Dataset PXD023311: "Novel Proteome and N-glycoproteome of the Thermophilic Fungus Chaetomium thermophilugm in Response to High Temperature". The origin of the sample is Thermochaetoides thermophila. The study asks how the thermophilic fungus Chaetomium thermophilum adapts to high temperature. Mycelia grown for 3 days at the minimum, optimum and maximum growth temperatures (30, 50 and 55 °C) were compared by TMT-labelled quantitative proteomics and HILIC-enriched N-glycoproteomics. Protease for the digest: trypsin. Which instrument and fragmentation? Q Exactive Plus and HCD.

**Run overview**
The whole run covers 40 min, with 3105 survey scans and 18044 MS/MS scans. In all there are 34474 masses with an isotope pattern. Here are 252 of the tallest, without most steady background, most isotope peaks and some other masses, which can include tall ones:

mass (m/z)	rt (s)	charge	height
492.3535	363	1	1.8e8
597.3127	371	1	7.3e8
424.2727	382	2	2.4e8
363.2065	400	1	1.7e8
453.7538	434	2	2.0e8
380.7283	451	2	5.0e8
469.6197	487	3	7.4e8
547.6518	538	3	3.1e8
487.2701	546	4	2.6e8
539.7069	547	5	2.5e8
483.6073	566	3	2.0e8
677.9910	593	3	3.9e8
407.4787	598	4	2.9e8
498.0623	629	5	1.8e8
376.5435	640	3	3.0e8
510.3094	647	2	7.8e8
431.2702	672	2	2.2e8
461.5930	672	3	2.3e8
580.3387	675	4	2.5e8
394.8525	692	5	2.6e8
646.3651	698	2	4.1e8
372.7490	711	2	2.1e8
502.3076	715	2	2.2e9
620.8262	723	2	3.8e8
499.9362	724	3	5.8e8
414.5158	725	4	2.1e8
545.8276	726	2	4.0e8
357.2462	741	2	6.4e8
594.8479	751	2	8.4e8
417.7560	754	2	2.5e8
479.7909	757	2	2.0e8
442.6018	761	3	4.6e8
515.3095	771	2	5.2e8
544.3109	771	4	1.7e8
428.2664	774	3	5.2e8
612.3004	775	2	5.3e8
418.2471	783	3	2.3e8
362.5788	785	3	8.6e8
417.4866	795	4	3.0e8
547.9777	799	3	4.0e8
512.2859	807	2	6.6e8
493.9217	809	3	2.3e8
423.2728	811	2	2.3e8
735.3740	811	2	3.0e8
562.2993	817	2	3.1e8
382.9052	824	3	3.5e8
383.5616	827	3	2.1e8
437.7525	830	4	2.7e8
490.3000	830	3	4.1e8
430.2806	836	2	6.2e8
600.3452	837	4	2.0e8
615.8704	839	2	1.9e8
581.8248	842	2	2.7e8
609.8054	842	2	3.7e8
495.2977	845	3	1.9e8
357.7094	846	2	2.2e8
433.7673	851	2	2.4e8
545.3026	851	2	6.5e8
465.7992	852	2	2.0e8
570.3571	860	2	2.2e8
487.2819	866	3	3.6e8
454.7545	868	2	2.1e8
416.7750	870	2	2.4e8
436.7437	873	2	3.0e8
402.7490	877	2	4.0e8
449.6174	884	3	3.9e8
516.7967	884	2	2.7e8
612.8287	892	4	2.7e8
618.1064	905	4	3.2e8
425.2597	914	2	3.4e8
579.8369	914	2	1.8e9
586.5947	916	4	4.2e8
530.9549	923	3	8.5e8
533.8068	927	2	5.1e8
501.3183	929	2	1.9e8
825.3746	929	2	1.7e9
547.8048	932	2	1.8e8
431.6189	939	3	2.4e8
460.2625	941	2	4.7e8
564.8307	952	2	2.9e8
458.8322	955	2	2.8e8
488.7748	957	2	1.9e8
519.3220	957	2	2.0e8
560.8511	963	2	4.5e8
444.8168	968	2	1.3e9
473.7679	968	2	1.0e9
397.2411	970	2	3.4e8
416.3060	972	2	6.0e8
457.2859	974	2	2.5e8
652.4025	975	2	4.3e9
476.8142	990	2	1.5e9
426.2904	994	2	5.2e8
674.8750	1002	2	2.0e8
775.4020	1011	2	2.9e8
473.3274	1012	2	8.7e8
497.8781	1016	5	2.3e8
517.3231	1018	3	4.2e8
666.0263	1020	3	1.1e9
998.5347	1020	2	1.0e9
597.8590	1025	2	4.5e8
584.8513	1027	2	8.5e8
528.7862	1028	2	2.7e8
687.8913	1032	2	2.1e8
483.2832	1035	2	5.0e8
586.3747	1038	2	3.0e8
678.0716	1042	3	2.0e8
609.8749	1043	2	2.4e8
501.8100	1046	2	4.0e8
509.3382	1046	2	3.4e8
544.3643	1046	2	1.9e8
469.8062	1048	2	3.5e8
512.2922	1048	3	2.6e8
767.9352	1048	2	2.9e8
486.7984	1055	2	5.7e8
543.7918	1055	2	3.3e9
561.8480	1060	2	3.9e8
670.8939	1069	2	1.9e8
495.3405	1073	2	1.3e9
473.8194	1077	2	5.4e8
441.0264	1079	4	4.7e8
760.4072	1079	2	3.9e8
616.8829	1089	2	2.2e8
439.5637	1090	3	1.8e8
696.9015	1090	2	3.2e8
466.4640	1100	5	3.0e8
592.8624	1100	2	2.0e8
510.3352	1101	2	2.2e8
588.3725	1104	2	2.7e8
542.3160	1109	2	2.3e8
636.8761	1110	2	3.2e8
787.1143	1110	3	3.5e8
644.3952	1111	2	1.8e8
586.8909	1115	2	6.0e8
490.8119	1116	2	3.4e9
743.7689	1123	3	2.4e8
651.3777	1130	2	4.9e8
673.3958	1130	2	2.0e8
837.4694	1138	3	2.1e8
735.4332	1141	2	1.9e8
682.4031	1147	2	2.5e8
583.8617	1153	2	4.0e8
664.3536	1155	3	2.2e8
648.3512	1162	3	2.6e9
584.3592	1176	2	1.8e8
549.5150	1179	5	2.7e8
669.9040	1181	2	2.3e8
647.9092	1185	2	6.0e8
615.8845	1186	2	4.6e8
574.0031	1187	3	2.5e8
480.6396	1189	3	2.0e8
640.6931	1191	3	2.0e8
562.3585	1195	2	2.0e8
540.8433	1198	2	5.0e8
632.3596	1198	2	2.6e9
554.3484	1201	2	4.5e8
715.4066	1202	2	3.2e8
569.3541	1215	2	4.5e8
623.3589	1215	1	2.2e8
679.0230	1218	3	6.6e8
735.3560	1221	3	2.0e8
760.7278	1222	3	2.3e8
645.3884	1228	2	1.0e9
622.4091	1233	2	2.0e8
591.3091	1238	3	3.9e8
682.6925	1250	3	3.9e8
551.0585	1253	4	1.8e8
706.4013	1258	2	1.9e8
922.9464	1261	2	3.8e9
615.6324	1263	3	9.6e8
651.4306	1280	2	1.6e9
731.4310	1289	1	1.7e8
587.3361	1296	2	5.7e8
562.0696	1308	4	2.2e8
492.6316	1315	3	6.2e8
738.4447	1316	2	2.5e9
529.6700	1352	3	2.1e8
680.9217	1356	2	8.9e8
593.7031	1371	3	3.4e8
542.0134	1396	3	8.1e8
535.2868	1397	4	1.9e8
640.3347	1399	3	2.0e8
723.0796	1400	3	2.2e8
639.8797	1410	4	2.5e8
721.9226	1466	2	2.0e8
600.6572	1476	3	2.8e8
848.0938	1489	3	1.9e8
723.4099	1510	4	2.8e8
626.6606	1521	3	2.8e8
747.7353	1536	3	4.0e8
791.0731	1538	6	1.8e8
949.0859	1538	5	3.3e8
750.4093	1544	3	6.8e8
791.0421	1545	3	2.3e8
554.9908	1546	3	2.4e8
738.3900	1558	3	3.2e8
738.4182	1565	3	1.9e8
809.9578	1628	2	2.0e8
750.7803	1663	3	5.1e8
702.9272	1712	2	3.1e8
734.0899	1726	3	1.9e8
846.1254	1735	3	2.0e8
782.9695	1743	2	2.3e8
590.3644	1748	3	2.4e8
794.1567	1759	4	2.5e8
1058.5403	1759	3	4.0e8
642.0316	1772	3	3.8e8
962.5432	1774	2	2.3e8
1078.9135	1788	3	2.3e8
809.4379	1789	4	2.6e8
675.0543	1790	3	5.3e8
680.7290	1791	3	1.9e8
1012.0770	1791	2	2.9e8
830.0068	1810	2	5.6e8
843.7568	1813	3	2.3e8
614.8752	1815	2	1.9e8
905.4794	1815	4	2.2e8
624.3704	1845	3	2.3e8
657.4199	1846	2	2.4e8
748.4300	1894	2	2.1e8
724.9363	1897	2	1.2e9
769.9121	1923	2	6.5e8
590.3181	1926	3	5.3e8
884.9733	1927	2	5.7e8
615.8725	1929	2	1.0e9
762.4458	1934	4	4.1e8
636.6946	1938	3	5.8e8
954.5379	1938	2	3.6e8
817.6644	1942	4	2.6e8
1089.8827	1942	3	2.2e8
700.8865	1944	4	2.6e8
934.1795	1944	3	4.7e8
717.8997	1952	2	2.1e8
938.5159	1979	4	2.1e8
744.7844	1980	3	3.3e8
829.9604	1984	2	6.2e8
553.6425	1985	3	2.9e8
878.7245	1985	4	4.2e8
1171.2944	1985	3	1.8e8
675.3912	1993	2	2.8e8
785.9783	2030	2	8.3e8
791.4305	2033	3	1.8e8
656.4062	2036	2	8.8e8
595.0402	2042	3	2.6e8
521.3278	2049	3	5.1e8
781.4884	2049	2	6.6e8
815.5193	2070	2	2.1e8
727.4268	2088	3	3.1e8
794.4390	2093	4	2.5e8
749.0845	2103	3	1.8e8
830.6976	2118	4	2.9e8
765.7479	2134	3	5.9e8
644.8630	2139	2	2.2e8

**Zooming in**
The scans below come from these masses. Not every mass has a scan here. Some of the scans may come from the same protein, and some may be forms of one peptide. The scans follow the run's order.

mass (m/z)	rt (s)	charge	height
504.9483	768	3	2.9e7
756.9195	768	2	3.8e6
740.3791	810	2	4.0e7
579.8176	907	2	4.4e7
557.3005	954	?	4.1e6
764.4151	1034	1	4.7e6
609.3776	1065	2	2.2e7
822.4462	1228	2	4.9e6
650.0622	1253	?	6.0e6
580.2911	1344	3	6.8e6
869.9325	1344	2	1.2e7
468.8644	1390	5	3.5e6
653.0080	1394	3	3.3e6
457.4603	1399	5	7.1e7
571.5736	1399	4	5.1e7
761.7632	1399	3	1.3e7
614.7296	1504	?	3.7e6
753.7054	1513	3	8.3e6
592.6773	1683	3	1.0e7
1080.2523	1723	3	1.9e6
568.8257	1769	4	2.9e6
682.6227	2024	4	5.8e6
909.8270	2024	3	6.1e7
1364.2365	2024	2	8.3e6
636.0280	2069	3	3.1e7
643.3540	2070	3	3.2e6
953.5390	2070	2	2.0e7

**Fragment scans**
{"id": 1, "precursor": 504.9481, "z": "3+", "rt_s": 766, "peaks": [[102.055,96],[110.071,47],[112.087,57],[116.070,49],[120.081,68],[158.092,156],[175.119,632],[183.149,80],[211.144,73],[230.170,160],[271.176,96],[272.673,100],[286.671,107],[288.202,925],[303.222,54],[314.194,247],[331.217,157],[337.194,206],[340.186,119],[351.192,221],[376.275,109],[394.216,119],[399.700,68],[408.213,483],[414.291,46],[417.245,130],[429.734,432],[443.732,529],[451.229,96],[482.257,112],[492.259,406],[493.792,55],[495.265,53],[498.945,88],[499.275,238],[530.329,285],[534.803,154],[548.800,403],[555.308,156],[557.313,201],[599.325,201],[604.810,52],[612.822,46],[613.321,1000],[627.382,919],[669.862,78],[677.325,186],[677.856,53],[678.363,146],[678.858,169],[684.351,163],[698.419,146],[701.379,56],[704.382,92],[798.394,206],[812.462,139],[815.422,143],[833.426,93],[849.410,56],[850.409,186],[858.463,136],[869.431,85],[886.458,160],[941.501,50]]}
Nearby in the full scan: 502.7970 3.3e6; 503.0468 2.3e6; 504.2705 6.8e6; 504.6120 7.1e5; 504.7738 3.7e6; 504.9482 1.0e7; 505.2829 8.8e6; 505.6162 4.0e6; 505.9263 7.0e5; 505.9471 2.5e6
Ion assignments:
- y1, 175.119
- y2, 288.202
- y3, 417.245
- y4, 530.329
- y5, 627.382
- y5 2+, 314.194
- y6, 698.419
- y7, 812.462
- y8, 941.501
- b3 2+, 286.671
- b4, 701.379
- b4 2+, 351.192
- b5, 815.422
- b5 2+, 408.213
- b6, 886.458
- b6 2+, 443.732
- b7 2+, 492.259
- b8 2+, 548.800
- b9 2+, 613.321
- b10 2+, 669.862
- y1-NH3, 158.092
- y2-NH3, 271.176
- b3-NH3, 555.308
- b4-NH3, 684.351
- b5-NH3, 798.394
- b5-NH3 2+, 399.700
- b6-NH3, 869.431
- b9-NH3 2+, 604.810
- a6, 858.463
- prec-H2O 3+, 498.945
- prec-NH3 3+, 499.275
- int. PL-CO, 183.149
- int. PL, 211.144
- int. PLE, 340.186
- imm E, 102.055
- imm R-NH3, 112.087
- cleaved tag, 230.170
Peptide call: [TMT6plex]-RGEENAPLELR
Confidence in the match: firm, 99%
Protein: Holocytochrome c-type synthase (CTHT_0046440, G0S9M6, Chaetomium thermophilum)

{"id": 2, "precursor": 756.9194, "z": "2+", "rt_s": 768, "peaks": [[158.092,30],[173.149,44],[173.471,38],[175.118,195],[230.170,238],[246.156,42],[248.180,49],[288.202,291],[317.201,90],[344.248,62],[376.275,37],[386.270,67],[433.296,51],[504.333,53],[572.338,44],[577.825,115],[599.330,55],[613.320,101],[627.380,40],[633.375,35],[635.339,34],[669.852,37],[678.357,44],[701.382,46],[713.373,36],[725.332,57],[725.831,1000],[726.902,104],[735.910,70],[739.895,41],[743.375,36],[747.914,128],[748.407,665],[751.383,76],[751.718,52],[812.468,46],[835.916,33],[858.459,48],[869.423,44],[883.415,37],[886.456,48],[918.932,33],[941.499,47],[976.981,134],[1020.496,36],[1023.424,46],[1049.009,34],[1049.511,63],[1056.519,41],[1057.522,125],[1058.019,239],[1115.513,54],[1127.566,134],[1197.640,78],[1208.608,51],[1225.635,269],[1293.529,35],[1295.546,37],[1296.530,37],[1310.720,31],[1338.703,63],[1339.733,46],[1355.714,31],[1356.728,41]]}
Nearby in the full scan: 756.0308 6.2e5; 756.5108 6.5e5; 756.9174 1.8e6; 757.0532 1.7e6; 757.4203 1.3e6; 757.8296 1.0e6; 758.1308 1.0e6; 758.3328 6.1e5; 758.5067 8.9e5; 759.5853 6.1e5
The same neutral mass as scan 1, in a different charge state and at about the same time. Recurring here: that scan's b4, b6, b9 2+, y1, y2, y5, y7 and y8.
Ion assignments:
- y1, 175.118
- y2, 288.202
- y5, 627.380
- y7, 812.468
- y8, 941.499
- y10, 1127.566
- b1, 386.270
- b3, 572.338
- b4, 701.382
- b6, 886.456
- b9, 1225.635
- b9 2+, 613.320
- y1-NH3, 158.092
- b6-NH3, 869.423
- b9-NH3, 1208.608
- a6, 858.459
- a9, 1197.640
- prec-H2O 2+, 747.914
- prec-NH3 2+, 748.407
- cleaved tag, 230.170
Peptide call: [TMT6plex]-RGEENAPLELR
Confidence in the match: firm, 99%
Protein: Holocytochrome c-type synthase (CTHT_0046440, G0S9M6, Chaetomium thermophilum)

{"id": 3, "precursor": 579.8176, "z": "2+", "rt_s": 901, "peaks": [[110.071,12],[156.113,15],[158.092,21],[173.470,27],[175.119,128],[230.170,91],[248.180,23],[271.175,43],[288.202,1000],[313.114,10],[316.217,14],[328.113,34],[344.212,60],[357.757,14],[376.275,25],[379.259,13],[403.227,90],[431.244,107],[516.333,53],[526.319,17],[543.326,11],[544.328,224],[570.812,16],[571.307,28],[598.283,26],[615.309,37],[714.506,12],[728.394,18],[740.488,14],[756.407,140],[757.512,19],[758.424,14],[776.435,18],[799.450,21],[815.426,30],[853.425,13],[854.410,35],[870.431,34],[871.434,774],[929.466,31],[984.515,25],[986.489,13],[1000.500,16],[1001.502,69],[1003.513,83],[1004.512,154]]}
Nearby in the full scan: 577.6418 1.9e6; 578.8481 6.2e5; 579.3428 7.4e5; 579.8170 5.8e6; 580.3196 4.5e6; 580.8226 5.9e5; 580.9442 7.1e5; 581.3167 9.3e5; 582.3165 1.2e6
Ion assignments:
- y1, 175.119
- y2, 288.202
- y3, 403.227
- y5, 615.309
- y6, 728.394
- y7, 815.426
- b1, 344.212
- b2, 431.244
- b3, 544.328
- b5, 756.407
- b6, 871.434
- b7, 984.515
- y1-NH3, 158.092
- y2-NH3, 271.175
- y5-NH3, 598.283
- b3-H2O, 526.319
- b6-H2O, 853.425
- b6-NH3, 854.410
- a1, 316.217
- a3, 516.333
- prec-H2O 2+, 570.812
- prec-NH3 2+, 571.307
- int. PDD, 328.113
- cleaved tag, 230.170
Peptide call: [TMT6plex]-NSLPDDIR
Confidence in the match: firm, 99%
Protein: Eukaryotic translation initiation factor 6 (TIF6, G0S683, Chaetomium thermophilum)

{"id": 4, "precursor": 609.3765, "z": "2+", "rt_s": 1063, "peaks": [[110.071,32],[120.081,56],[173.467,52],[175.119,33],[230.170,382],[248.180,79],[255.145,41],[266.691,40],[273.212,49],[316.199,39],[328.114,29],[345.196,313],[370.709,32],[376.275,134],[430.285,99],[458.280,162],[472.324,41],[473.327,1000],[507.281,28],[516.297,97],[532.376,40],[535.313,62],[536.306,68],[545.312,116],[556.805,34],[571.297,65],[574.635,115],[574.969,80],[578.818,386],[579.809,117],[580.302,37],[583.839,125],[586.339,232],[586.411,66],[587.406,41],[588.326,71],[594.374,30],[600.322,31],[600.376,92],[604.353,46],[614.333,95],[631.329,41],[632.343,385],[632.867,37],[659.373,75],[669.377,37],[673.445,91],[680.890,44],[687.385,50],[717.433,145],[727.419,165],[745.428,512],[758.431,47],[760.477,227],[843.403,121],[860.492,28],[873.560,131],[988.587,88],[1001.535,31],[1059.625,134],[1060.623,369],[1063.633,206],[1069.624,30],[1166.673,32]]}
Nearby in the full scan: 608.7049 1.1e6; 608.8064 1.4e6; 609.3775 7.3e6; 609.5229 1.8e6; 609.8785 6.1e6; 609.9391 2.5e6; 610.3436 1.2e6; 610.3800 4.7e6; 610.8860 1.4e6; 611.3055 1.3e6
Ion assignments:
- y1, 376.275
- y2, 473.327
- y3, 586.411
- y4, 673.445
- y5, 760.477
- y6, 873.560
- b1, 345.196
- b2, 458.280
- b3, 545.312
- b4, 632.343
- b5, 745.428
- b4-H2O, 614.333
- b5-H2O, 727.419
- a2, 430.285
- a4, 604.353
- a5, 717.433
- prec-H2O 2+, 600.376
- cleaved tag, 230.170
Peptide call: [TMT6plex]-DISSIPK[TMT6plex]
Confidence in the match: firm, 99%
Protein: Holocytochrome c-type synthase (CTHT_0046440, G0S9M6, Chaetomium thermophilum)

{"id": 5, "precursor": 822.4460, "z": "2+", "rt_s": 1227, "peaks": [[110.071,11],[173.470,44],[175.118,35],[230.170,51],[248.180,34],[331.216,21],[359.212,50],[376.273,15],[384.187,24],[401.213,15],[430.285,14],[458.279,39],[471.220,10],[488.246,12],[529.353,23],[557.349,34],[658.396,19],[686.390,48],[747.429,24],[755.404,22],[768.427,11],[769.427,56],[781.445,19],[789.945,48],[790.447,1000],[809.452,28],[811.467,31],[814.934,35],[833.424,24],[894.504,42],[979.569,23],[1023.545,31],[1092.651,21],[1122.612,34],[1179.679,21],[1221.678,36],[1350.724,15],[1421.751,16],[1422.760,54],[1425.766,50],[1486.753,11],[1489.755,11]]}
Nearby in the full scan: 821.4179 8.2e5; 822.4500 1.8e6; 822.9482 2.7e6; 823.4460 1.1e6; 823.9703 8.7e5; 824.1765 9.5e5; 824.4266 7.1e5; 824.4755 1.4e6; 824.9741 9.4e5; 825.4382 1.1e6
Ion assignments:
- y1, 175.118
- y3, 401.213
- y4, 488.246
- y7, 811.467
- b1, 359.212
- b2, 458.279
- b3, 557.349
- b4, 686.390
- b5, 833.424
- y3-NH3, 384.187
- y4-NH3, 471.220
- y8-CH4SO, 894.504
- y9-CH4SO, 1023.545
- y10-CH4SO, 1122.612
- y11-CH4SO, 1221.678
- b5-CH4SO, 769.427
- b7-CH4SO, 979.569
- b8-CH4SO, 1092.651
- b9-CH4SO, 1179.679
- a1, 331.216
- a2, 430.285
- a3, 529.353
- a4, 658.396
- prec-CH4SO 2+, 790.447
- cleaved tag, 230.170
Peptide call: [TMT6plex]-EVVEM[Oxidation]PLLSPER
Confidence in the match: firm, 99%
Protein: 26S proteasome regulatory subunit 7 homolog (CTHT_0054470, G0SBR1, Chaetomium thermophilum)

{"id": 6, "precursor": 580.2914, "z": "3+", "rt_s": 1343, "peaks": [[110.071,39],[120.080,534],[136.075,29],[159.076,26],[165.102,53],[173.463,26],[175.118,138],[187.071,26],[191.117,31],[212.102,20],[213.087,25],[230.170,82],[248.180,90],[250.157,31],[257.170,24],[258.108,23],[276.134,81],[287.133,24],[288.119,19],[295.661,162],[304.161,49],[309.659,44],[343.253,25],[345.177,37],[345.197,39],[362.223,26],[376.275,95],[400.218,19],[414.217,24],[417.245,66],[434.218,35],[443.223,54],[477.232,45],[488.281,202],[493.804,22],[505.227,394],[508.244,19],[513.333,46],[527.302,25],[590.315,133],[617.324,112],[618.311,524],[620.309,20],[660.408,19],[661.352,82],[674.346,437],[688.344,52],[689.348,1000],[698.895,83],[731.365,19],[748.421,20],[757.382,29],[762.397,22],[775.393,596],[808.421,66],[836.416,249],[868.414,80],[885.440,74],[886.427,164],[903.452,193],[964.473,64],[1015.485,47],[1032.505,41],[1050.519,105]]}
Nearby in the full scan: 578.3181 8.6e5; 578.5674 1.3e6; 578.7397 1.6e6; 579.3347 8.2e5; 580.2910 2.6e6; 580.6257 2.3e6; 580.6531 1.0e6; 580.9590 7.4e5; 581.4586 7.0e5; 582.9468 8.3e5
Ion assignments:
- y1, 175.118
- y2, 304.161
- y3, 417.245
- y4, 488.281
- y5, 617.324
- y6, 674.346
- y7, 775.393
- y8, 903.452
- y9, 1050.519
- b1, 345.197
- b2, 505.227
- b3, 618.311
- b4, 689.348
- b5, 836.416
- b6, 964.473
- y2-NH3, 287.133
- y3-NH3, 400.218
- y7-H2O, 757.382
- y8-H2O, 885.440
- y8-NH3, 886.427
- y8-H2O 2+, 443.223
- y9-H2O, 1032.505
- a2, 477.232
- a3, 590.315
- a4, 661.352
- a5, 808.421
- int. TG, 159.076
- int. GE, 187.071
- int. GEA, 258.108
- int. FQ, 276.134
- int. TGE, 288.119
- imm F, 120.080
- cleaved tag, 230.170
Peptide call: [TMT6plex]-DC[Carbamidomethyl]IAFQTGEALER
Confidence in the match: firm, 99%
Protein: Clavaminate synthase-like protein (CTHT_0054980, G0SBW0, Chaetomium thermophilum)

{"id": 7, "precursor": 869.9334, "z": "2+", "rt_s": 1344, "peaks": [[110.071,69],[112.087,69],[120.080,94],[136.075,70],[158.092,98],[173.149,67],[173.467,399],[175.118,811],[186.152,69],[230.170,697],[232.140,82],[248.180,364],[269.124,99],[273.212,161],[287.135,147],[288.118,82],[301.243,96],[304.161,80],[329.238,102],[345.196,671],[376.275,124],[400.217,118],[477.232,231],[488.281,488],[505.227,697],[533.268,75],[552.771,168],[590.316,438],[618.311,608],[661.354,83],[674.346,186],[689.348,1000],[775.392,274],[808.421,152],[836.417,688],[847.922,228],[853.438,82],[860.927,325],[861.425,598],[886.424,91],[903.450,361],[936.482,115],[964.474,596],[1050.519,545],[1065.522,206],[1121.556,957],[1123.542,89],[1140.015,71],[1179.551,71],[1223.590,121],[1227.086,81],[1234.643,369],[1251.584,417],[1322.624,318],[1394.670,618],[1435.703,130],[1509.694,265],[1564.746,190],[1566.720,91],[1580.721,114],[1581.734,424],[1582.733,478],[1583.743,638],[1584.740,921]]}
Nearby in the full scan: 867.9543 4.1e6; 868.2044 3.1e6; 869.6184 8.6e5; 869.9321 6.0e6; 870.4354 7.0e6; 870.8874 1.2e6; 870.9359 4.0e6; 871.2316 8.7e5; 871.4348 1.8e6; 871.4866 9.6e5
Same neutral mass as scan 6, in a different charge state and at about the same time. Shared peaks include that scan's b6, y1, y2, y4, y6, y7, y8 and y9.
Ion assignments:
- y1, 175.118
- y2, 304.161
- y4, 488.281
- y6, 674.346
- y7, 775.392
- y8, 903.450
- y9, 1050.519
- y10, 1121.556
- y11, 1234.643
- y12, 1394.670
- b1, 345.196
- b2, 505.227
- b3, 618.311
- b4, 689.348
- b5, 836.417
- b6, 964.474
- b7, 1065.522
- b9, 1251.584
- b10, 1322.624
- b11, 1435.703
- b12, 1564.746
- y1-NH3, 158.092
- y2-NH3, 287.135
- y3-NH3, 400.217
- y8-NH3, 886.424
- y10-NH3 2+, 552.771
- a2, 477.232
- a3, 590.316
- a4, 661.354
- a5, 808.421
- a6, 936.482
- a9, 1223.590
- prec-H2O 2+, 860.927
- prec-NH3 2+, 861.425
- int. TGE, 288.118
- imm R-NH3, 112.087
- imm F, 120.080
- cleaved tag, 230.170
Peptide call: [TMT6plex]-DC[Carbamidomethyl]IAFQTGEALER
Confidence in the match: firm, 99%
Protein: Clavaminate synthase-like protein (CTHT_0054980, G0SBW0, Chaetomium thermophilum)

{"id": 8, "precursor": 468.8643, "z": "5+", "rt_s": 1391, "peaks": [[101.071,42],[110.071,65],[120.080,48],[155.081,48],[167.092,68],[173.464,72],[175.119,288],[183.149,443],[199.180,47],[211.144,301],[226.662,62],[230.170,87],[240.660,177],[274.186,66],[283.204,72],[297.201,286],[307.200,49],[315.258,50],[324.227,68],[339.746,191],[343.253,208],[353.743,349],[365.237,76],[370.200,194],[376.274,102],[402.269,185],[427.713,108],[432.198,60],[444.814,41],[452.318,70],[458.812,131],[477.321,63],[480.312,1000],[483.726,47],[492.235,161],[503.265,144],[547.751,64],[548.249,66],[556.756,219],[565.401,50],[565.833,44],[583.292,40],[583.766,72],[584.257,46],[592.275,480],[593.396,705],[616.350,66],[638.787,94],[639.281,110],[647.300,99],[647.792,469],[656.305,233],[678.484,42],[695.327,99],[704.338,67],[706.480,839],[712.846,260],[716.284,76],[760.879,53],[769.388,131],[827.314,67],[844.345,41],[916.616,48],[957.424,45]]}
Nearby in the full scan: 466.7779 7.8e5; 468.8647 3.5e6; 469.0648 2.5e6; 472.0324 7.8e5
Ion assignments:
- y1, 175.119
- y2, 274.186
- y4, 583.292
- y5 2+, 370.200
- y6 2+, 427.713
- y7 2+, 492.235
- y8 2+, 556.756
- y9 2+, 592.275
- y10 2+, 656.305
- y11 2+, 712.846
- y12 2+, 769.388
- b1, 343.253
- b2, 480.312
- b2 2+, 240.660
- b3, 593.396
- b3 2+, 297.201
- b4, 706.480
- b4 2+, 353.743
- b5 2+, 402.269
- b6, 916.616
- b6 2+, 458.812
- y7-NH3 2+, 483.726
- y8-H2O 2+, 547.751
- y9-NH3 2+, 583.766
- y10-H2O 2+, 647.300
- y10-NH3 2+, 647.792
- y11-NH3 2+, 704.338
- y12-NH3 2+, 760.879
- a1, 315.258
- a2, 452.318
- a3, 565.401
- a4, 678.484
- int. IP-CO, 183.149
- int. IP, 211.144
- int. LIP, 324.227
- imm Q, 101.071
- imm H, 110.071
- cleaved tag, 230.170
- y8-H2O 2+ 13C, 548.249
Peptide call: [TMT6plex]-IHLIPLLQAEEDRDH[Carbamidomethyl]VR
Confidence in the match: tentative, 60%
Next best: [TMT6plex]-IHLIPLLQAEEDRD[Carbamidomethyl]HVR (speculative, 15%)
The peaks do not settle the modification site.
Protein: NADH dehydrogenase [ubiquinone] 1 alpha subcomplex subunit 13 (CTHT_0049240, G0SB83, Chaetomium thermophilum), if the peptide is right

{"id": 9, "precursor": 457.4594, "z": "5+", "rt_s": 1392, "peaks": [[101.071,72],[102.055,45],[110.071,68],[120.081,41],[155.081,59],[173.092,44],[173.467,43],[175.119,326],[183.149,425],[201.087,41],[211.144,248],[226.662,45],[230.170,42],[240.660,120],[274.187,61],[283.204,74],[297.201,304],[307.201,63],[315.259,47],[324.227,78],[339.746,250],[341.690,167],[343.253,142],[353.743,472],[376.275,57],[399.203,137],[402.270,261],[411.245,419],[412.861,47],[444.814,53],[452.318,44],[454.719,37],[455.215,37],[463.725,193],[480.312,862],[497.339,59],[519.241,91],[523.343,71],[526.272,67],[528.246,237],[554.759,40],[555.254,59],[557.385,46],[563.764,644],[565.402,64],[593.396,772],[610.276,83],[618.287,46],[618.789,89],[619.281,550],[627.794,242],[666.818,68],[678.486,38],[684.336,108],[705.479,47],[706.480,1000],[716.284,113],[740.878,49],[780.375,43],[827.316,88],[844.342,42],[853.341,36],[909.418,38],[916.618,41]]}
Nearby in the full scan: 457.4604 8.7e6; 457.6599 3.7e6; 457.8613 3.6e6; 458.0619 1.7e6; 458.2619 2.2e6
Ion assignments:
- y1, 175.119
- y2, 274.187
- y3, 411.245
- y4, 526.272
- y5 2+, 341.690
- y6 2+, 399.203
- y7 2+, 463.725
- y8 2+, 528.246
- y9 2+, 563.764
- y10 2+, 627.794
- y11 2+, 684.336
- y12 2+, 740.878
- b1, 343.253
- b2, 480.312
- b2 2+, 240.660
- b3, 593.396
- b3 2+, 297.201
- b4, 706.480
- b4 2+, 353.743
- b5 2+, 402.270
- b6, 916.618
- y6-NH3, 780.375
- y7-NH3, 909.418
- y7-H2O 2+, 454.719
- y7-NH3 2+, 455.215
- y8-H2O 2+, 519.241
- y9-H2O 2+, 554.759
- y9-NH3 2+, 555.254
- y10-H2O 2+, 618.789
- y10-NH3 2+, 619.281
- a1, 315.259
- a2, 452.318
- a3, 565.402
- a4, 678.486
- int. AE-CO, 173.092
- int. IP-CO, 183.149
- int. AE, 201.087
- int. IP, 211.144
- int. LIP, 324.227
- imm Q, 101.071
- imm E, 102.055
- imm H, 110.071
- cleaved tag, 230.170
Peptide call: [TMT6plex]-IHLIPLLQAEEDRDHVR
Confidence in the match: firm, 99%
Protein: NADH dehydrogenase [ubiquinone] 1 alpha subcomplex subunit 13 (CTHT_0049240, G0SB83, Chaetomium thermophilum)

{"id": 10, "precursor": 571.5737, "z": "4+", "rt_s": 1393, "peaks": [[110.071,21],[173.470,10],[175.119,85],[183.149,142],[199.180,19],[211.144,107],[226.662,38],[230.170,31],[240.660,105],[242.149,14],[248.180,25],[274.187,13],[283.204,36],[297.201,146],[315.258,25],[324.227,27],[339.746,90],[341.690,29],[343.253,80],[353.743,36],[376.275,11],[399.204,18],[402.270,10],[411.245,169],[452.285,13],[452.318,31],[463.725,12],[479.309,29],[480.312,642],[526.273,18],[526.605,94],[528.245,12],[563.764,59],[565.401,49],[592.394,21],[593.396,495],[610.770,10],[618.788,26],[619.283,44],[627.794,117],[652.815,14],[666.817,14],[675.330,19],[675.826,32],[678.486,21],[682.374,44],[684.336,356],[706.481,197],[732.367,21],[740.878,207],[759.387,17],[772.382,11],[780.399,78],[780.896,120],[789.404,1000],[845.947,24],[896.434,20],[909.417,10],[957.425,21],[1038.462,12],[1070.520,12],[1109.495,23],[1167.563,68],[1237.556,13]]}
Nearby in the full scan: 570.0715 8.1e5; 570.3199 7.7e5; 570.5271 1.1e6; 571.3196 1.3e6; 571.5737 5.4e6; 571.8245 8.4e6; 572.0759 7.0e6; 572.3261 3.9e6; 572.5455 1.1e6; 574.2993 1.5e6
Same neutral mass as scan 9, in a different charge state and at about the same time. Recurring here: that scan's y5 2+, y6 2+, y7 2+, y8 2+, y9 2+, y10 2+, y11 2+ and y12 2+.
Ion assignments:
- y1, 175.119
- y2, 274.187
- y3, 411.245
- y4, 526.273
- y5, 682.374
- y5 2+, 341.690
- y6 2+, 399.204
- y7 2+, 463.725
- y8 2+, 528.245
- y9 2+, 563.764
- y10 2+, 627.794
- y11 2+, 684.336
- y12 2+, 740.878
- y13 2+, 789.404
- y13 3+, 526.605
- y14 2+, 845.947
- b1, 343.253
- b2, 480.312
- b2 2+, 240.660
- b3, 593.396
- b3 2+, 297.201
- b4, 706.481
- b4 2+, 353.743
- b5 2+, 402.270
- y7-NH3, 909.417
- y8-NH3, 1038.462
- y9-NH3, 1109.495
- y10-NH3, 1237.556
- y10-H2O 2+, 618.788
- y10-NH3 2+, 619.283
- y11-H2O 2+, 675.330
- y11-NH3 2+, 675.826
- y12-NH3 2+, 732.367
- y13-H2O 2+, 780.399
- y13-NH3 2+, 780.896
- a1, 315.258
- a2, 452.318
- a3, 565.401
- a4, 678.486
- int. IP-CO, 183.149
- int. IP, 211.144
- int. LQ, 242.149
- int. LIP, 324.227
- int. PLLQ, 452.285
- imm H, 110.071
- cleaved tag, 230.170
Peptide call: [TMT6plex]-IHLIPLLQAEEDRDHVR
Confidence in the match: firm, 99%
Protein: NADH dehydrogenase [ubiquinone] 1 alpha subcomplex subunit 13 (CTHT_0049240, G0SB83, Chaetomium thermophilum)

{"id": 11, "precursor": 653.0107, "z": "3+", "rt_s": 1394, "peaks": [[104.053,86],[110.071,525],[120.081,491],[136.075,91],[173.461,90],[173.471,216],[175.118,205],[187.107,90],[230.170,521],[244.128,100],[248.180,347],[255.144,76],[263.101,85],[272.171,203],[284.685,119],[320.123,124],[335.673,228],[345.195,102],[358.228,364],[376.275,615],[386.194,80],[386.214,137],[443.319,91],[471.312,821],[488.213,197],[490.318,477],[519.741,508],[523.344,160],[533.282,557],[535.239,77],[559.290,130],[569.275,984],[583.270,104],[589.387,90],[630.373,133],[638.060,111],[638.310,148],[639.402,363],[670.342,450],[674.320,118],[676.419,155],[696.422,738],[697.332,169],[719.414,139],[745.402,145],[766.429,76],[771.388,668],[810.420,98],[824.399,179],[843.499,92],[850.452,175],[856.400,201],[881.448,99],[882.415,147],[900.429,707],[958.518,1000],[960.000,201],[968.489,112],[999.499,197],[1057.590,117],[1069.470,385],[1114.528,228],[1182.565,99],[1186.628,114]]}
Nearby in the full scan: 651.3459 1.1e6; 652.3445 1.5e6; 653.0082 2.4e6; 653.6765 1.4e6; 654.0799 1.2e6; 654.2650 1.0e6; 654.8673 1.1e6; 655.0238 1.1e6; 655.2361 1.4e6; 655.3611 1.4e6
Ion assignments:
- y1, 175.118
- y2, 272.171
- y3, 386.214
- y4, 533.282
- y5, 670.342
- y5 2+, 335.673
- y6, 771.388
- y6 2+, 386.194
- y7, 900.429
- y8, 999.499
- y9, 1114.528
- b1, 358.228
- b2, 471.312
- b4, 639.402
- b5, 696.422
- b7, 958.518
- b8, 1057.590
- b9, 1186.628
- y2-NH3, 255.144
- y7-H2O, 882.415
- a2, 443.319
- int. FD, 263.101
- int. GFD, 320.123
- int. PAGFD, 488.213
- imm H, 110.071
- imm F, 120.081
- cleaved tag, 230.170
Peptide call: [TMT6plex]-QLPAGFDVETHFNPR
Confidence in the match: firm, 99%
Protein: Monooxygenase-like protein (CTHT_0073970, G0SHZ9, Chaetomium thermophilum)

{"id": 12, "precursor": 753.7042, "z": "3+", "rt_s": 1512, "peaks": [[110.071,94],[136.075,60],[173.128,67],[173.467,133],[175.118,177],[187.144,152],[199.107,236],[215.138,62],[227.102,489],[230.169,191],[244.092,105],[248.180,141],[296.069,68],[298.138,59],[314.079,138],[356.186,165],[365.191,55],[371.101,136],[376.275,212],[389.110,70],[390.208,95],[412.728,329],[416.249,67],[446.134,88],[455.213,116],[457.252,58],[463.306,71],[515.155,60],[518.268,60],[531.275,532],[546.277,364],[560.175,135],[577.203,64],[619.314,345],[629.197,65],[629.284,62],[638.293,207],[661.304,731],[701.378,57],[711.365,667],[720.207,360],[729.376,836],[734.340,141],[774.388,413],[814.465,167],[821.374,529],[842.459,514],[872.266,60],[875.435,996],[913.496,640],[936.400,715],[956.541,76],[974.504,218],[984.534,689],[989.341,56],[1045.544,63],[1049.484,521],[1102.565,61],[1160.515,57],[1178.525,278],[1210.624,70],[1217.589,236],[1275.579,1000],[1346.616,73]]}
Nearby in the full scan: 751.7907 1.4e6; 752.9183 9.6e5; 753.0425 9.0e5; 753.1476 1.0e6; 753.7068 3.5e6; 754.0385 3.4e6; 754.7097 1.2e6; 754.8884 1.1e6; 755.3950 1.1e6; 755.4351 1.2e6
Ion assignments:
- y1, 175.118
- y3, 390.208
- y4, 518.268
- y5, 619.314
- y6, 734.340
- y7, 821.374
- y8, 936.400
- y9, 1049.484
- y10, 1178.525
- y11, 1275.579
- y11 2+, 638.293
- y12, 1346.616
- b1, 416.249
- b2, 531.275
- b4, 729.376
- b5, 842.459
- b6, 913.496
- b7, 984.534
- b9, 1210.624
- y10-H2O, 1160.515
- y11-H2O 2+, 629.284
- b4-H2O, 711.365
- a4, 701.378
- a5, 814.465
- a7, 956.541
- int. TI-CO, 187.144
- int. PT, 199.107
- int. TI, 215.138
- int. PE, 227.102
- int. APE, 298.138
- int. PEID, 455.213
- cleaved tag, 230.169
Peptide call: [TMT6plex]-WDPTIAAPEIDSDTQSQR
Confidence in the match: firm, 99%
Protein: Clavaminate synthase-like protein (CTHT_0054980, G0SBW0, Chaetomium thermophilum)

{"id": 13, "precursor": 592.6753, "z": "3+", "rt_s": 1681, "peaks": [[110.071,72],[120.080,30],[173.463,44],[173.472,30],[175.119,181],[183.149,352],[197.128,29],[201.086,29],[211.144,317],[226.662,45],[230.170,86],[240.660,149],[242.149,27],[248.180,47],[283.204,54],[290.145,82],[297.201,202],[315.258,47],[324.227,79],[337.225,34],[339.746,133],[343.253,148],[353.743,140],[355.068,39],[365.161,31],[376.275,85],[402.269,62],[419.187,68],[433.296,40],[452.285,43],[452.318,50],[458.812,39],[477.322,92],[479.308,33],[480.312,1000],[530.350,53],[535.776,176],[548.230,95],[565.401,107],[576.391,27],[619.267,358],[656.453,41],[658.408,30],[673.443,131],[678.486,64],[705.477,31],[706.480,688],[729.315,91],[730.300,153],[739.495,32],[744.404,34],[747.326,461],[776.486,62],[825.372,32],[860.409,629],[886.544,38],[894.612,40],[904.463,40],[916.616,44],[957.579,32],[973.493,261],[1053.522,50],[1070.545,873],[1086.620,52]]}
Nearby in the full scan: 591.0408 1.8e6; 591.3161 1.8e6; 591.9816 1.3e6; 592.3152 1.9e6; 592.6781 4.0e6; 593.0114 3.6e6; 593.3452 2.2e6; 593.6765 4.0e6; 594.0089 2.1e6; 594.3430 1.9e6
Compared with scan 9, the neutral mass is about 507.26 Da lighter. The peaks in common include scan 9's b2, b2 2+, b3 2+, b4, b4 2+, b5 2+, b6 and y1.
Ion assignments:
- y1, 175.119
- y2, 290.145
- y3, 419.187
- y4, 548.230
- y5, 619.267
- y6, 747.326
- y7, 860.409
- y8, 973.493
- y9, 1070.545
- y9 2+, 535.776
- b1, 343.253
- b2, 480.312
- b2 2+, 240.660
- b3 2+, 297.201
- b4, 706.480
- b4 2+, 353.743
- b5 2+, 402.269
- b6, 916.616
- b6 2+, 458.812
- y6-H2O, 729.315
- y6-NH3, 730.300
- y6-H2O 2+, 365.161
- y9-NH3, 1053.522
- a1, 315.258
- a2, 452.318
- a3, 565.401
- a4, 678.486
- int. IP-CO, 183.149
- int. AE, 201.086
- int. IP, 211.144
- int. LQ, 242.149
- int. LIP, 324.227
- int. PLLQ, 452.285
- imm H, 110.071
- cleaved tag, 230.170
Peptide call: [TMT6plex]-IHLIPLLQAEEDR
Confidence in the match: firm, 99%
Protein: NADH dehydrogenase [ubiquinone] 1 alpha subcomplex subunit 13 (CTHT_0049240, G0SB83, Chaetomium thermophilum)

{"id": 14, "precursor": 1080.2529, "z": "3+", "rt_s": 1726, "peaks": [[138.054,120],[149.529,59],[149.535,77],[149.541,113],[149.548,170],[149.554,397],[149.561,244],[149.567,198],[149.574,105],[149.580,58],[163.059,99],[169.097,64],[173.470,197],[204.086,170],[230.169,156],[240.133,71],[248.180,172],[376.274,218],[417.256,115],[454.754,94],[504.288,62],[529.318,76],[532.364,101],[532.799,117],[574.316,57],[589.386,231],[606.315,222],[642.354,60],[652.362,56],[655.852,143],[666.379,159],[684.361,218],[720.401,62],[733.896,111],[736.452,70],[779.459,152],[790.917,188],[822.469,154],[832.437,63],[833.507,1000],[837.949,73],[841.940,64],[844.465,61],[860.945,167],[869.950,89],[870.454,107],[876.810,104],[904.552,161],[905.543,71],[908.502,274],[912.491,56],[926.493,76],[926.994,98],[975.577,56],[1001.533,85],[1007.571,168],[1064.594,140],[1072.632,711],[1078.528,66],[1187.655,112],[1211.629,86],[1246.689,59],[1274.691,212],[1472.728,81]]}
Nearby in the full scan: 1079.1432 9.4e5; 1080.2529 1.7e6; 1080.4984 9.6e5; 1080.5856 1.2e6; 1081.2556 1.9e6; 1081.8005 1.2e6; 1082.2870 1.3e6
Ion assignments:
- y1, 376.274
- y3, 532.364
- y4, 589.386
- y5, 736.452
- y6, 833.507
- y6 2+, 417.256
- y7, 904.552
- y8, 975.577
- y9, 1072.632
- y10, 1187.655
- y11, 1274.691
- b3, 529.318
- b4, 666.379
- b5, 779.459
- b6, 908.502
- b6 2+, 454.754
- b7, 1007.571
- b7 2+, 504.288
- b8, 1064.594
- b8 2+, 532.799
- b9, 1211.629
- b9 2+, 606.315
- b10 2+, 655.852
- b11 2+, 684.361
- b12 2+, 733.896
- b13 2+, 790.917
- b15 2+, 869.950
- b16 2+, 926.493
- b10-CH4SO, 1246.689
- b14-H2O 2+, 832.437
- b15-H2O 2+, 860.945
- int. PA, 169.097
- int. PAA, 240.133
- cleaved tag, 230.169
- b15 2+ 13C, 870.454
- b16 2+ 13C, 926.994
Peptide call: [TMT6plex]-VAEHLEVGM[Oxidation]VGVNTGLISDPAAPFGGVK[TMT6plex]
Confidence in the match: firm, 99%
Protein: Succinate-semialdehyde dehydrogenase (CTHT_0073510, G0SHV5, Chaetomium thermophilum)

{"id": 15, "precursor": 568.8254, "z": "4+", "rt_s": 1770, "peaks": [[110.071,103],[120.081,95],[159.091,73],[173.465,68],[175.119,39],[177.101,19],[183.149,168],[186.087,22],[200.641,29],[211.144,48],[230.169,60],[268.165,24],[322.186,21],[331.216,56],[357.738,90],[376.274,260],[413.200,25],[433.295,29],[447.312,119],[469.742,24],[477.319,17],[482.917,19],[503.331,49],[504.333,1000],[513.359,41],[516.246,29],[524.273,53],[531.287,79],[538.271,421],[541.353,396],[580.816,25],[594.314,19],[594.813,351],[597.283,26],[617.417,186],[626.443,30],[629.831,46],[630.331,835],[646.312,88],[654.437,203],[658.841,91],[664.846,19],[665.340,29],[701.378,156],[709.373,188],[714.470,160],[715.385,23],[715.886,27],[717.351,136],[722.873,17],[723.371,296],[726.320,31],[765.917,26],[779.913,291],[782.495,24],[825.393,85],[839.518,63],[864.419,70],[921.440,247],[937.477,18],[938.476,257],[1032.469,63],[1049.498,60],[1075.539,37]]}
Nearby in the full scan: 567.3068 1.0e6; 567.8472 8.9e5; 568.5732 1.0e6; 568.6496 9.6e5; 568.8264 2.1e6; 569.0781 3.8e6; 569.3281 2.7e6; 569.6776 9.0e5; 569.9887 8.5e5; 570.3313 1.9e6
Ion assignments:
- y1, 376.274
- y2, 447.312
- y3, 504.333
- y4, 617.417
- y5, 714.470
- y5 2+, 357.738
- b3, 597.283
- b4, 726.320
- b5, 825.393
- b5 2+, 413.200
- b6, 938.476
- b6 2+, 469.742
- b7, 1075.539
- b7 2+, 538.271
- b8 2+, 594.813
- b9 2+, 630.331
- b10 2+, 723.371
- b11 2+, 779.913
- int. LP-CO, 183.149
- int. LP, 211.144
- int. PIG, 268.165
- int. HLA, 322.186
- imm H, 110.071
- imm W, 159.091
- cleaved tag, 230.169
Peptide call: [TMT6plex]-HDDEVLHLAWLPIGAK[TMT6plex]
Confidence in the match: firm, 99%
Protein: Uncharacterized protein (CTHT_0049450, G0SB98, Chaetomium thermophilum)

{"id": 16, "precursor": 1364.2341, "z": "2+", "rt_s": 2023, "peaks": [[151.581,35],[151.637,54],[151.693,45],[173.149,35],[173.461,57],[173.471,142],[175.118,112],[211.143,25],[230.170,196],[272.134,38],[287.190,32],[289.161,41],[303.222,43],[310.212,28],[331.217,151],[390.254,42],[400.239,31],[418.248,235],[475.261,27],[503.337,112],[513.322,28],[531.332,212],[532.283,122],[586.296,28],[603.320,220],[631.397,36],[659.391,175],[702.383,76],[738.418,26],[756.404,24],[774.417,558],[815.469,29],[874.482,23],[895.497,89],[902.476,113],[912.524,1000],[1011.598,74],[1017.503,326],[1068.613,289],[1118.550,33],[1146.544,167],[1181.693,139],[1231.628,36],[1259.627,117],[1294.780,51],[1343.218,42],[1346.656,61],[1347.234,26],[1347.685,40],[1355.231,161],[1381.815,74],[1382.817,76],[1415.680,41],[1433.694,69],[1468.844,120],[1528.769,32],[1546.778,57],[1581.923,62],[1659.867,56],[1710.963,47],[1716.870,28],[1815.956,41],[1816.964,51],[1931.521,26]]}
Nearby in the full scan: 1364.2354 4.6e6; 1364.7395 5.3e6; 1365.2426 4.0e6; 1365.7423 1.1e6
Ion assignments:
- y1, 175.118
- y2, 289.161
- y4, 475.261
- y5, 532.283
- y6, 603.320
- y7, 702.383
- y8, 815.469
- y9, 912.524
- y10, 1011.598
- y11, 1068.613
- y12, 1181.693
- y13, 1294.780
- y14, 1381.815
- y15, 1468.844
- y16, 1581.923
- y17, 1710.963
- b1, 331.217
- b2, 418.248
- b3, 531.332
- b4, 659.391
- b5, 774.417
- b6, 902.476
- b7, 1017.503
- b8, 1146.544
- b9, 1259.627
- b10, 1346.656
- b11, 1433.694
- b12, 1546.778
- b13, 1659.867
- b14, 1716.870
- b15, 1815.956
- y2-NH3, 272.134
- y6-NH3, 586.296
- y9-NH3, 895.497
- b2-H2O, 400.239
- b3-H2O, 513.322
- b5-H2O, 756.404
- b11-H2O, 1415.680
- b12-H2O, 1528.769
- a1, 303.222
- a2, 390.254
- a3, 503.337
- a4, 631.397
- a6, 874.482
- a8, 1118.550
- a9, 1231.628
- prec-H2O 2+, 1355.231
- int. PL, 211.143
- int. VPL, 310.212
- cleaved tag, 230.170
- y14 13C, 1382.817
- b15 13C, 1816.964
Peptide call: [TMT6plex]-TSIQDQDELSSLLGVPLVAGSVNR
Confidence in the match: firm, 99%
Protein: Eukaryotic translation initiation factor 6 (TIF6, G0S683, Chaetomium thermophilum)

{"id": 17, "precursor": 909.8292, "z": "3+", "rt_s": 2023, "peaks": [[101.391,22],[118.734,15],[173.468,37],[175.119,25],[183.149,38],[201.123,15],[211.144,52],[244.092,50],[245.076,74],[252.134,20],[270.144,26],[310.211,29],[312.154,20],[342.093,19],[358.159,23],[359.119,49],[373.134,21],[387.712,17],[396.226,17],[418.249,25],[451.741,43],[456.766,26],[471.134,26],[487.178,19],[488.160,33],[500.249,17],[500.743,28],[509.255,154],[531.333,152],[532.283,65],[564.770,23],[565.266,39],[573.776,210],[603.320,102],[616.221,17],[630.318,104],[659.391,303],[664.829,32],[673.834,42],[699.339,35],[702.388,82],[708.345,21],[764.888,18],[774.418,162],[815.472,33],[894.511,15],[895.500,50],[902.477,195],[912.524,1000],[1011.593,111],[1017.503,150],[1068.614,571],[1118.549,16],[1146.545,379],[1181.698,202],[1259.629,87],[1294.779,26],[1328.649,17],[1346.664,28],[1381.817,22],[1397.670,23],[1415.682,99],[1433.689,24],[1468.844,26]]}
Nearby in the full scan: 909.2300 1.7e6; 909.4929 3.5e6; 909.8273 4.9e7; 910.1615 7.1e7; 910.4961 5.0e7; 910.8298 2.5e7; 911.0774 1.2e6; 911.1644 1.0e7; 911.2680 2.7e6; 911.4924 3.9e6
Same neutral mass as scan 16, in a different charge state and at about the same time. Shared peaks include scan 16's y8, y9, y10, y11, y12, y13, y14 and y15.
Ion assignments:
- y1, 175.119
- y5, 532.283
- y6, 603.320
- y7, 702.388
- y8, 815.472
- y9, 912.524
- y9 2+, 456.766
- y10, 1011.593
- y11, 1068.614
- y12, 1181.698
- y13, 1294.779
- y14, 1381.817
- y15, 1468.844
- b2, 418.249
- b3, 531.333
- b4, 659.391
- b5, 774.418
- b6, 902.477
- b7, 1017.503
- b8, 1146.545
- b9, 1259.629
- b10, 1346.664
- b11, 1433.689
- y9-H2O, 894.511
- y9-NH3, 895.500
- b10-H2O, 1328.649
- b11-H2O, 1415.682
- a8, 1118.549
- int. PL-CO, 183.149
- int. SI, 201.123
- int. PL, 211.144
- int. QD, 244.092
- int. DE, 245.076
- int. VPL, 310.211
- int. DEL, 358.159
- int. DQD, 359.119
- int. QDE, 373.134
- int. QDQD, 487.178
- int. DQDE, 488.160
Peptide call: [TMT6plex]-TSIQDQDELSSLLGVPLVAGSVNR
Confidence in the match: firm, 99%
Protein: Eukaryotic translation initiation factor 6 (TIF6, G0S683, Chaetomium thermophilum)

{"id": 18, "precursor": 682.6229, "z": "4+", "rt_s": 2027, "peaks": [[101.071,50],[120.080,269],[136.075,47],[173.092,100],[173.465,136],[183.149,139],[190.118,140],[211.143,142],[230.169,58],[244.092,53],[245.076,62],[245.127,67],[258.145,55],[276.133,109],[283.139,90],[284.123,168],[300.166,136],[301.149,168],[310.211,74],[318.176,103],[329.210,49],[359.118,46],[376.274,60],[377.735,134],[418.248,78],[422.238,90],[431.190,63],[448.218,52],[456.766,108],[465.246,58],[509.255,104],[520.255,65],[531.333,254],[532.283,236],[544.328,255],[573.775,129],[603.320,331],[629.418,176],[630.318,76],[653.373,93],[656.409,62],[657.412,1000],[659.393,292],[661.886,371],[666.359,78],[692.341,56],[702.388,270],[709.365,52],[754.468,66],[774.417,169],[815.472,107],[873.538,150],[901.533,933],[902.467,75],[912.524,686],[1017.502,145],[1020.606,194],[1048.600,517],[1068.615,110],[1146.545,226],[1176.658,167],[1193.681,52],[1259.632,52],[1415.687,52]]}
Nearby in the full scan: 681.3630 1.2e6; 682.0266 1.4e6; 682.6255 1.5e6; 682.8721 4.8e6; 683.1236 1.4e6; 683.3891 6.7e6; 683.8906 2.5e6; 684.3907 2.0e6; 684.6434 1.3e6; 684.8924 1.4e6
The same neutral mass as scan 17, in a different charge state and at about the same time. Recurring here: that scan's b9, y5, y6, y7, y8, y9, y9 2+ and y11.
Ion assignments:
- y5, 532.283
- y6, 603.320
- y7, 702.388
- y8, 815.472
- y9, 912.524
- y9 2+, 456.766
- y11, 1068.615
- b2, 418.248
- b3, 531.333
- b4, 659.393
- b5, 774.417
- b6, 902.467
- b7, 1017.502
- b8, 1146.545
- b9, 1259.632
- b11-H2O, 1415.687
- int. SVN-H2O, 283.139
- int. SVN, 301.149
- int. VPL, 310.211
- int. DQD, 359.118
- imm Q, 101.071
- cleaved tag, 230.169
Peptide call: [TMT6plex]-TSIQDQDELSSLLGVPLVAGSVNR
Confidence in the match: firm, 99%
Protein: Eukaryotic translation initiation factor 6 (TIF6, G0S683, Chaetomium thermophilum)

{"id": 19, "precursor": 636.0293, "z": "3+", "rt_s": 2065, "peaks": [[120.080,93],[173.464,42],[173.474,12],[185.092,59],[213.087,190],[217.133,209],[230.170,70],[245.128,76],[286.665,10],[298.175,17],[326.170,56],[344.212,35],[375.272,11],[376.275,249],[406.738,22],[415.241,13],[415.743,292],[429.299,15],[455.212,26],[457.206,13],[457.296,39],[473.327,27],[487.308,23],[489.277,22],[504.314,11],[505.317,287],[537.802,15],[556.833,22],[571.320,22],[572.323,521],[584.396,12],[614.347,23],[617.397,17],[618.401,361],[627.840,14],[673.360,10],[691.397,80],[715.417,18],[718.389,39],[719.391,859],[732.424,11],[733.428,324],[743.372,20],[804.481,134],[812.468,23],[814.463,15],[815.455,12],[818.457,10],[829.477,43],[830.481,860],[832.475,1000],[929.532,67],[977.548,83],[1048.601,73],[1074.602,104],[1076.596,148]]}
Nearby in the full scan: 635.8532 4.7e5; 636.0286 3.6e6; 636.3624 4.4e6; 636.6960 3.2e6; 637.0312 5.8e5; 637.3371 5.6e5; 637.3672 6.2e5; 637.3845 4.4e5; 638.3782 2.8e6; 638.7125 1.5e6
Ion assignments:
- y1, 376.275
- y2, 505.317
- y3, 618.401
- y4, 733.428
- y5, 830.481
- y5 2+, 415.743
- y6, 977.548
- y6 2+, 489.277
- y7, 1074.602
- y7 2+, 537.802
- b1, 344.212
- b2, 457.296
- b3, 572.323
- b4, 719.391
- b5, 832.475
- b6, 929.532
- b7, 1076.596
- y2-H2O, 487.308
- y4-H2O, 715.417
- y5-H2O, 812.468
- y5-H2O 2+, 406.738
- b5-H2O, 814.463
- b5-NH3, 815.455
- a2, 429.299
- a4, 691.397
- a5, 804.481
- a7, 1048.601
- int. PD-CO, 185.092
- int. PD, 213.087
- int. PF-CO, 217.133
- int. PF, 245.128
- int. PDL, 326.170
- int. PDLE, 455.212
- int. PFPD, 457.206
- imm F, 120.080
- cleaved tag, 230.170
Peptide call: [TMT6plex]-NLDFLPFPDLEK[TMT6plex]
Confidence in the match: firm, 99%
Protein: Carbonic anhydrase (CTHT_0069120, G0SH88, Chaetomium thermophilum)

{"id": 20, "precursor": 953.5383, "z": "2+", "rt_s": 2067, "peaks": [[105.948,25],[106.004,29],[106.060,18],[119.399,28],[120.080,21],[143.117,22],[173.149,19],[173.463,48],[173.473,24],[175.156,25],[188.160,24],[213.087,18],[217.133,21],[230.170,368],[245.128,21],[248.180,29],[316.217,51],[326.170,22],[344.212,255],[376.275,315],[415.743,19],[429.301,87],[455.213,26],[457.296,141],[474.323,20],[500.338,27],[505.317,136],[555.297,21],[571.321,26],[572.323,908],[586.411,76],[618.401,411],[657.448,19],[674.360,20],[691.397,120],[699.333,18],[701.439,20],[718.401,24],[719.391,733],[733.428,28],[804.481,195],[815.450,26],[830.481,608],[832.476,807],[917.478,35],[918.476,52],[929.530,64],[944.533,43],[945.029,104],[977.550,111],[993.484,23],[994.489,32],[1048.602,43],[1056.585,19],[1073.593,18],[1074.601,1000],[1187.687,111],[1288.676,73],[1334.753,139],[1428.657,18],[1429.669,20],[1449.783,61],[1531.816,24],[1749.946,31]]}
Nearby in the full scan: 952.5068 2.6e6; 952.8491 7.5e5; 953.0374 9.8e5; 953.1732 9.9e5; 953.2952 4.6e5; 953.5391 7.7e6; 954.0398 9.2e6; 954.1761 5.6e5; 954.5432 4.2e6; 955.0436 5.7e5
The same neutral mass as scan 19, at another charge and at about the same time. Recurring here: that scan's b6, y1, y2, y3, y4, y5, y6 and y7.
Ion assignments:
- y1, 376.275
- y2, 505.317
- y3, 618.401
- y4, 733.428
- y5, 830.481
- y6, 977.550
- y7, 1074.601
- y8, 1187.687
- y9, 1334.753
- y10, 1449.783
- b1, 344.212
- b2, 457.296
- b3, 572.323
- b4, 719.391
- b5, 832.476
- b6, 929.530
- b9, 1288.676
- y7-H2O, 1056.585
- b3-NH3, 555.297
- b5-NH3, 815.450
- a1, 316.217
- a2, 429.301
- a4, 691.397
- a5, 804.481
- prec-H2O 2+, 944.533
- prec-NH3 2+, 945.029
- int. PD, 213.087
- int. PF-CO, 217.133
- int. PF, 245.128
- int. PDL, 326.170
- int. PDLE, 455.213
- int. PFPDLE, 699.333
- imm F, 120.080
- cleaved tag, 230.170
Peptide call: [TMT6plex]-NLDFLPFPDLEK[TMT6plex]
Confidence in the match: firm, 99%
Protein: Carbonic anhydrase (CTHT_0069120, G0SH88, Chaetomium thermophilum)

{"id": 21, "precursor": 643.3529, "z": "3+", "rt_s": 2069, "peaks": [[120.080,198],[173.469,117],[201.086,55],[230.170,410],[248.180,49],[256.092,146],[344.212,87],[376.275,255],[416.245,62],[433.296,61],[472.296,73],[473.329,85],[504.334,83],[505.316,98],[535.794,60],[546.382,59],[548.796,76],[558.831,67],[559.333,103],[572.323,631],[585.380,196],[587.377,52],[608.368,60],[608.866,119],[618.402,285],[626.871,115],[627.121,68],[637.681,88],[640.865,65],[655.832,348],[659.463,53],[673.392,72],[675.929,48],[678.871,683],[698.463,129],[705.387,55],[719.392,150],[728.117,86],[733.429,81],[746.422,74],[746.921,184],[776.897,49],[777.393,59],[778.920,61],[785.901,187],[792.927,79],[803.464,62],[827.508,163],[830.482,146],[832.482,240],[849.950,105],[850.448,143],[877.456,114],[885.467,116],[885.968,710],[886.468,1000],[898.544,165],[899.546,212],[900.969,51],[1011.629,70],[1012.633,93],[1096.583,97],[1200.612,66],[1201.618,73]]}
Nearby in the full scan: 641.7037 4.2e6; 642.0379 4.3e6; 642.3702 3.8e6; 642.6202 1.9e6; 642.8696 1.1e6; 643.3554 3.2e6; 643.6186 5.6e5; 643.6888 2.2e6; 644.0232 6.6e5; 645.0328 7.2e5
Ion assignments: -
Peptide call: no peptide assigned

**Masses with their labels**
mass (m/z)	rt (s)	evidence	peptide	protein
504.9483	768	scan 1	[TMT6plex]-RGEENAPLELR	Holocytochrome c-type synthase (G0S9M6)
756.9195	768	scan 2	[TMT6plex]-RGEENAPLELR	Holocytochrome c-type synthase (G0S9M6)
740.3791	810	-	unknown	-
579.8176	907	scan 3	[TMT6plex]-NSLPDDIR	TIF6
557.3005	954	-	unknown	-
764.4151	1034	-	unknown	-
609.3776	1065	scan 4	[TMT6plex]-DISSIPK[TMT6plex]	Holocytochrome c-type synthase (G0S9M6)
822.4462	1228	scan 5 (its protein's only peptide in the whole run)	[TMT6plex]-EVVEM[Oxidation]PLLSPER	26S proteasome regulatory subunit 7 homolog (G0SBR1) (rests on one peptide)
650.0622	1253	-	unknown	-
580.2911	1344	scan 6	[TMT6plex]-DC[Carbamidomethyl]IAFQTGEALER	Clavaminate synthase-like protein (G0SBW0)
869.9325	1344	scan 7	[TMT6plex]-DC[Carbamidomethyl]IAFQTGEALER	Clavaminate synthase-like protein (G0SBW0)
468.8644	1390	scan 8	[TMT6plex]-IHLIPLLQAEEDRDH[Carbamidomethyl]VR (uncertain)	NADH dehydrogenase [ubiquinone] 1 alpha subcomplex subunit 13 (G0SB83), if the peptide is right
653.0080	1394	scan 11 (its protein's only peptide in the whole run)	[TMT6plex]-QLPAGFDVETHFNPR	Monooxygenase-like protein (G0SHZ9) (rests on one peptide)
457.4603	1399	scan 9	[TMT6plex]-IHLIPLLQAEEDRDHVR	NADH dehydrogenase [ubiquinone] 1 alpha subcomplex subunit 13 (G0SB83)
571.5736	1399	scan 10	[TMT6plex]-IHLIPLLQAEEDRDHVR	NADH dehydrogenase [ubiquinone] 1 alpha subcomplex subunit 13 (G0SB83)
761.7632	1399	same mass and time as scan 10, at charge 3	[TMT6plex]-IHLIPLLQAEEDRDHVR	NADH dehydrogenase [ubiquinone] 1 alpha subcomplex subunit 13 (G0SB83)
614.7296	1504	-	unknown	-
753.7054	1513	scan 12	[TMT6plex]-WDPTIAAPEIDSDTQSQR	Clavaminate synthase-like protein (G0SBW0)
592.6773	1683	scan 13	[TMT6plex]-IHLIPLLQAEEDR	NADH dehydrogenase [ubiquinone] 1 alpha subcomplex subunit 13 (G0SB83)
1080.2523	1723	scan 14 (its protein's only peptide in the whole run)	[TMT6plex]-VAEHLEVGM[Oxidation]VGVNTGLISDPAAPFGGVK[TMT6plex]	Succinate-semialdehyde dehydrogenase (G0SHV5) (rests on one peptide)
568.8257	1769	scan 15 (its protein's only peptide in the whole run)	[TMT6plex]-HDDEVLHLAWLPIGAK[TMT6plex]	Uncharacterized protein (G0SB98) (rests on one peptide)
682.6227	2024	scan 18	[TMT6plex]-TSIQDQDELSSLLGVPLVAGSVNR	TIF6
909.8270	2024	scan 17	[TMT6plex]-TSIQDQDELSSLLGVPLVAGSVNR	TIF6
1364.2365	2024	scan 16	[TMT6plex]-TSIQDQDELSSLLGVPLVAGSVNR	TIF6
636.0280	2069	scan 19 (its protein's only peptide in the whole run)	[TMT6plex]-NLDFLPFPDLEK[TMT6plex]	Carbonic anhydrase (G0SH88) (rests on one peptide)
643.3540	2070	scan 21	unknown	-
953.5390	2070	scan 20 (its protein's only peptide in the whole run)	[TMT6plex]-NLDFLPFPDLEK[TMT6plex]	Carbonic anhydrase (G0SH88) (rests on one peptide)

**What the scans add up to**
- Scans 1, 2 and 4: 2 peptides of Holocytochrome c-type synthase (CTHT_0046440, G0S9M6, Chaetomium thermophilum). These scans cover residues 124-130 and 200-210 of its 338 residues.
- Scans 3, 16, 17 and 18: 2 peptides of Eukaryotic translation initiation factor 6 (TIF6, G0S683, Chaetomium thermophilum). These scans cover residues 86-93 and 165-188 of its 246 residues.
- Scans 6, 7 and 12: 2 peptides of Clavaminate synthase-like protein (CTHT_0054980, G0SBW0, Chaetomium thermophilum). These scans cover residues 253-270 and 307-319 of its 383 residues.
- Scans 9, 10 and 13: 2 peptides of NADH dehydrogenase [ubiquinone] 1 alpha subcomplex subunit 13 (CTHT_0049240, G0SB83, Chaetomium thermophilum). These scans cover residues 65-81 of its 121 residues. Scan 8 may belong here too.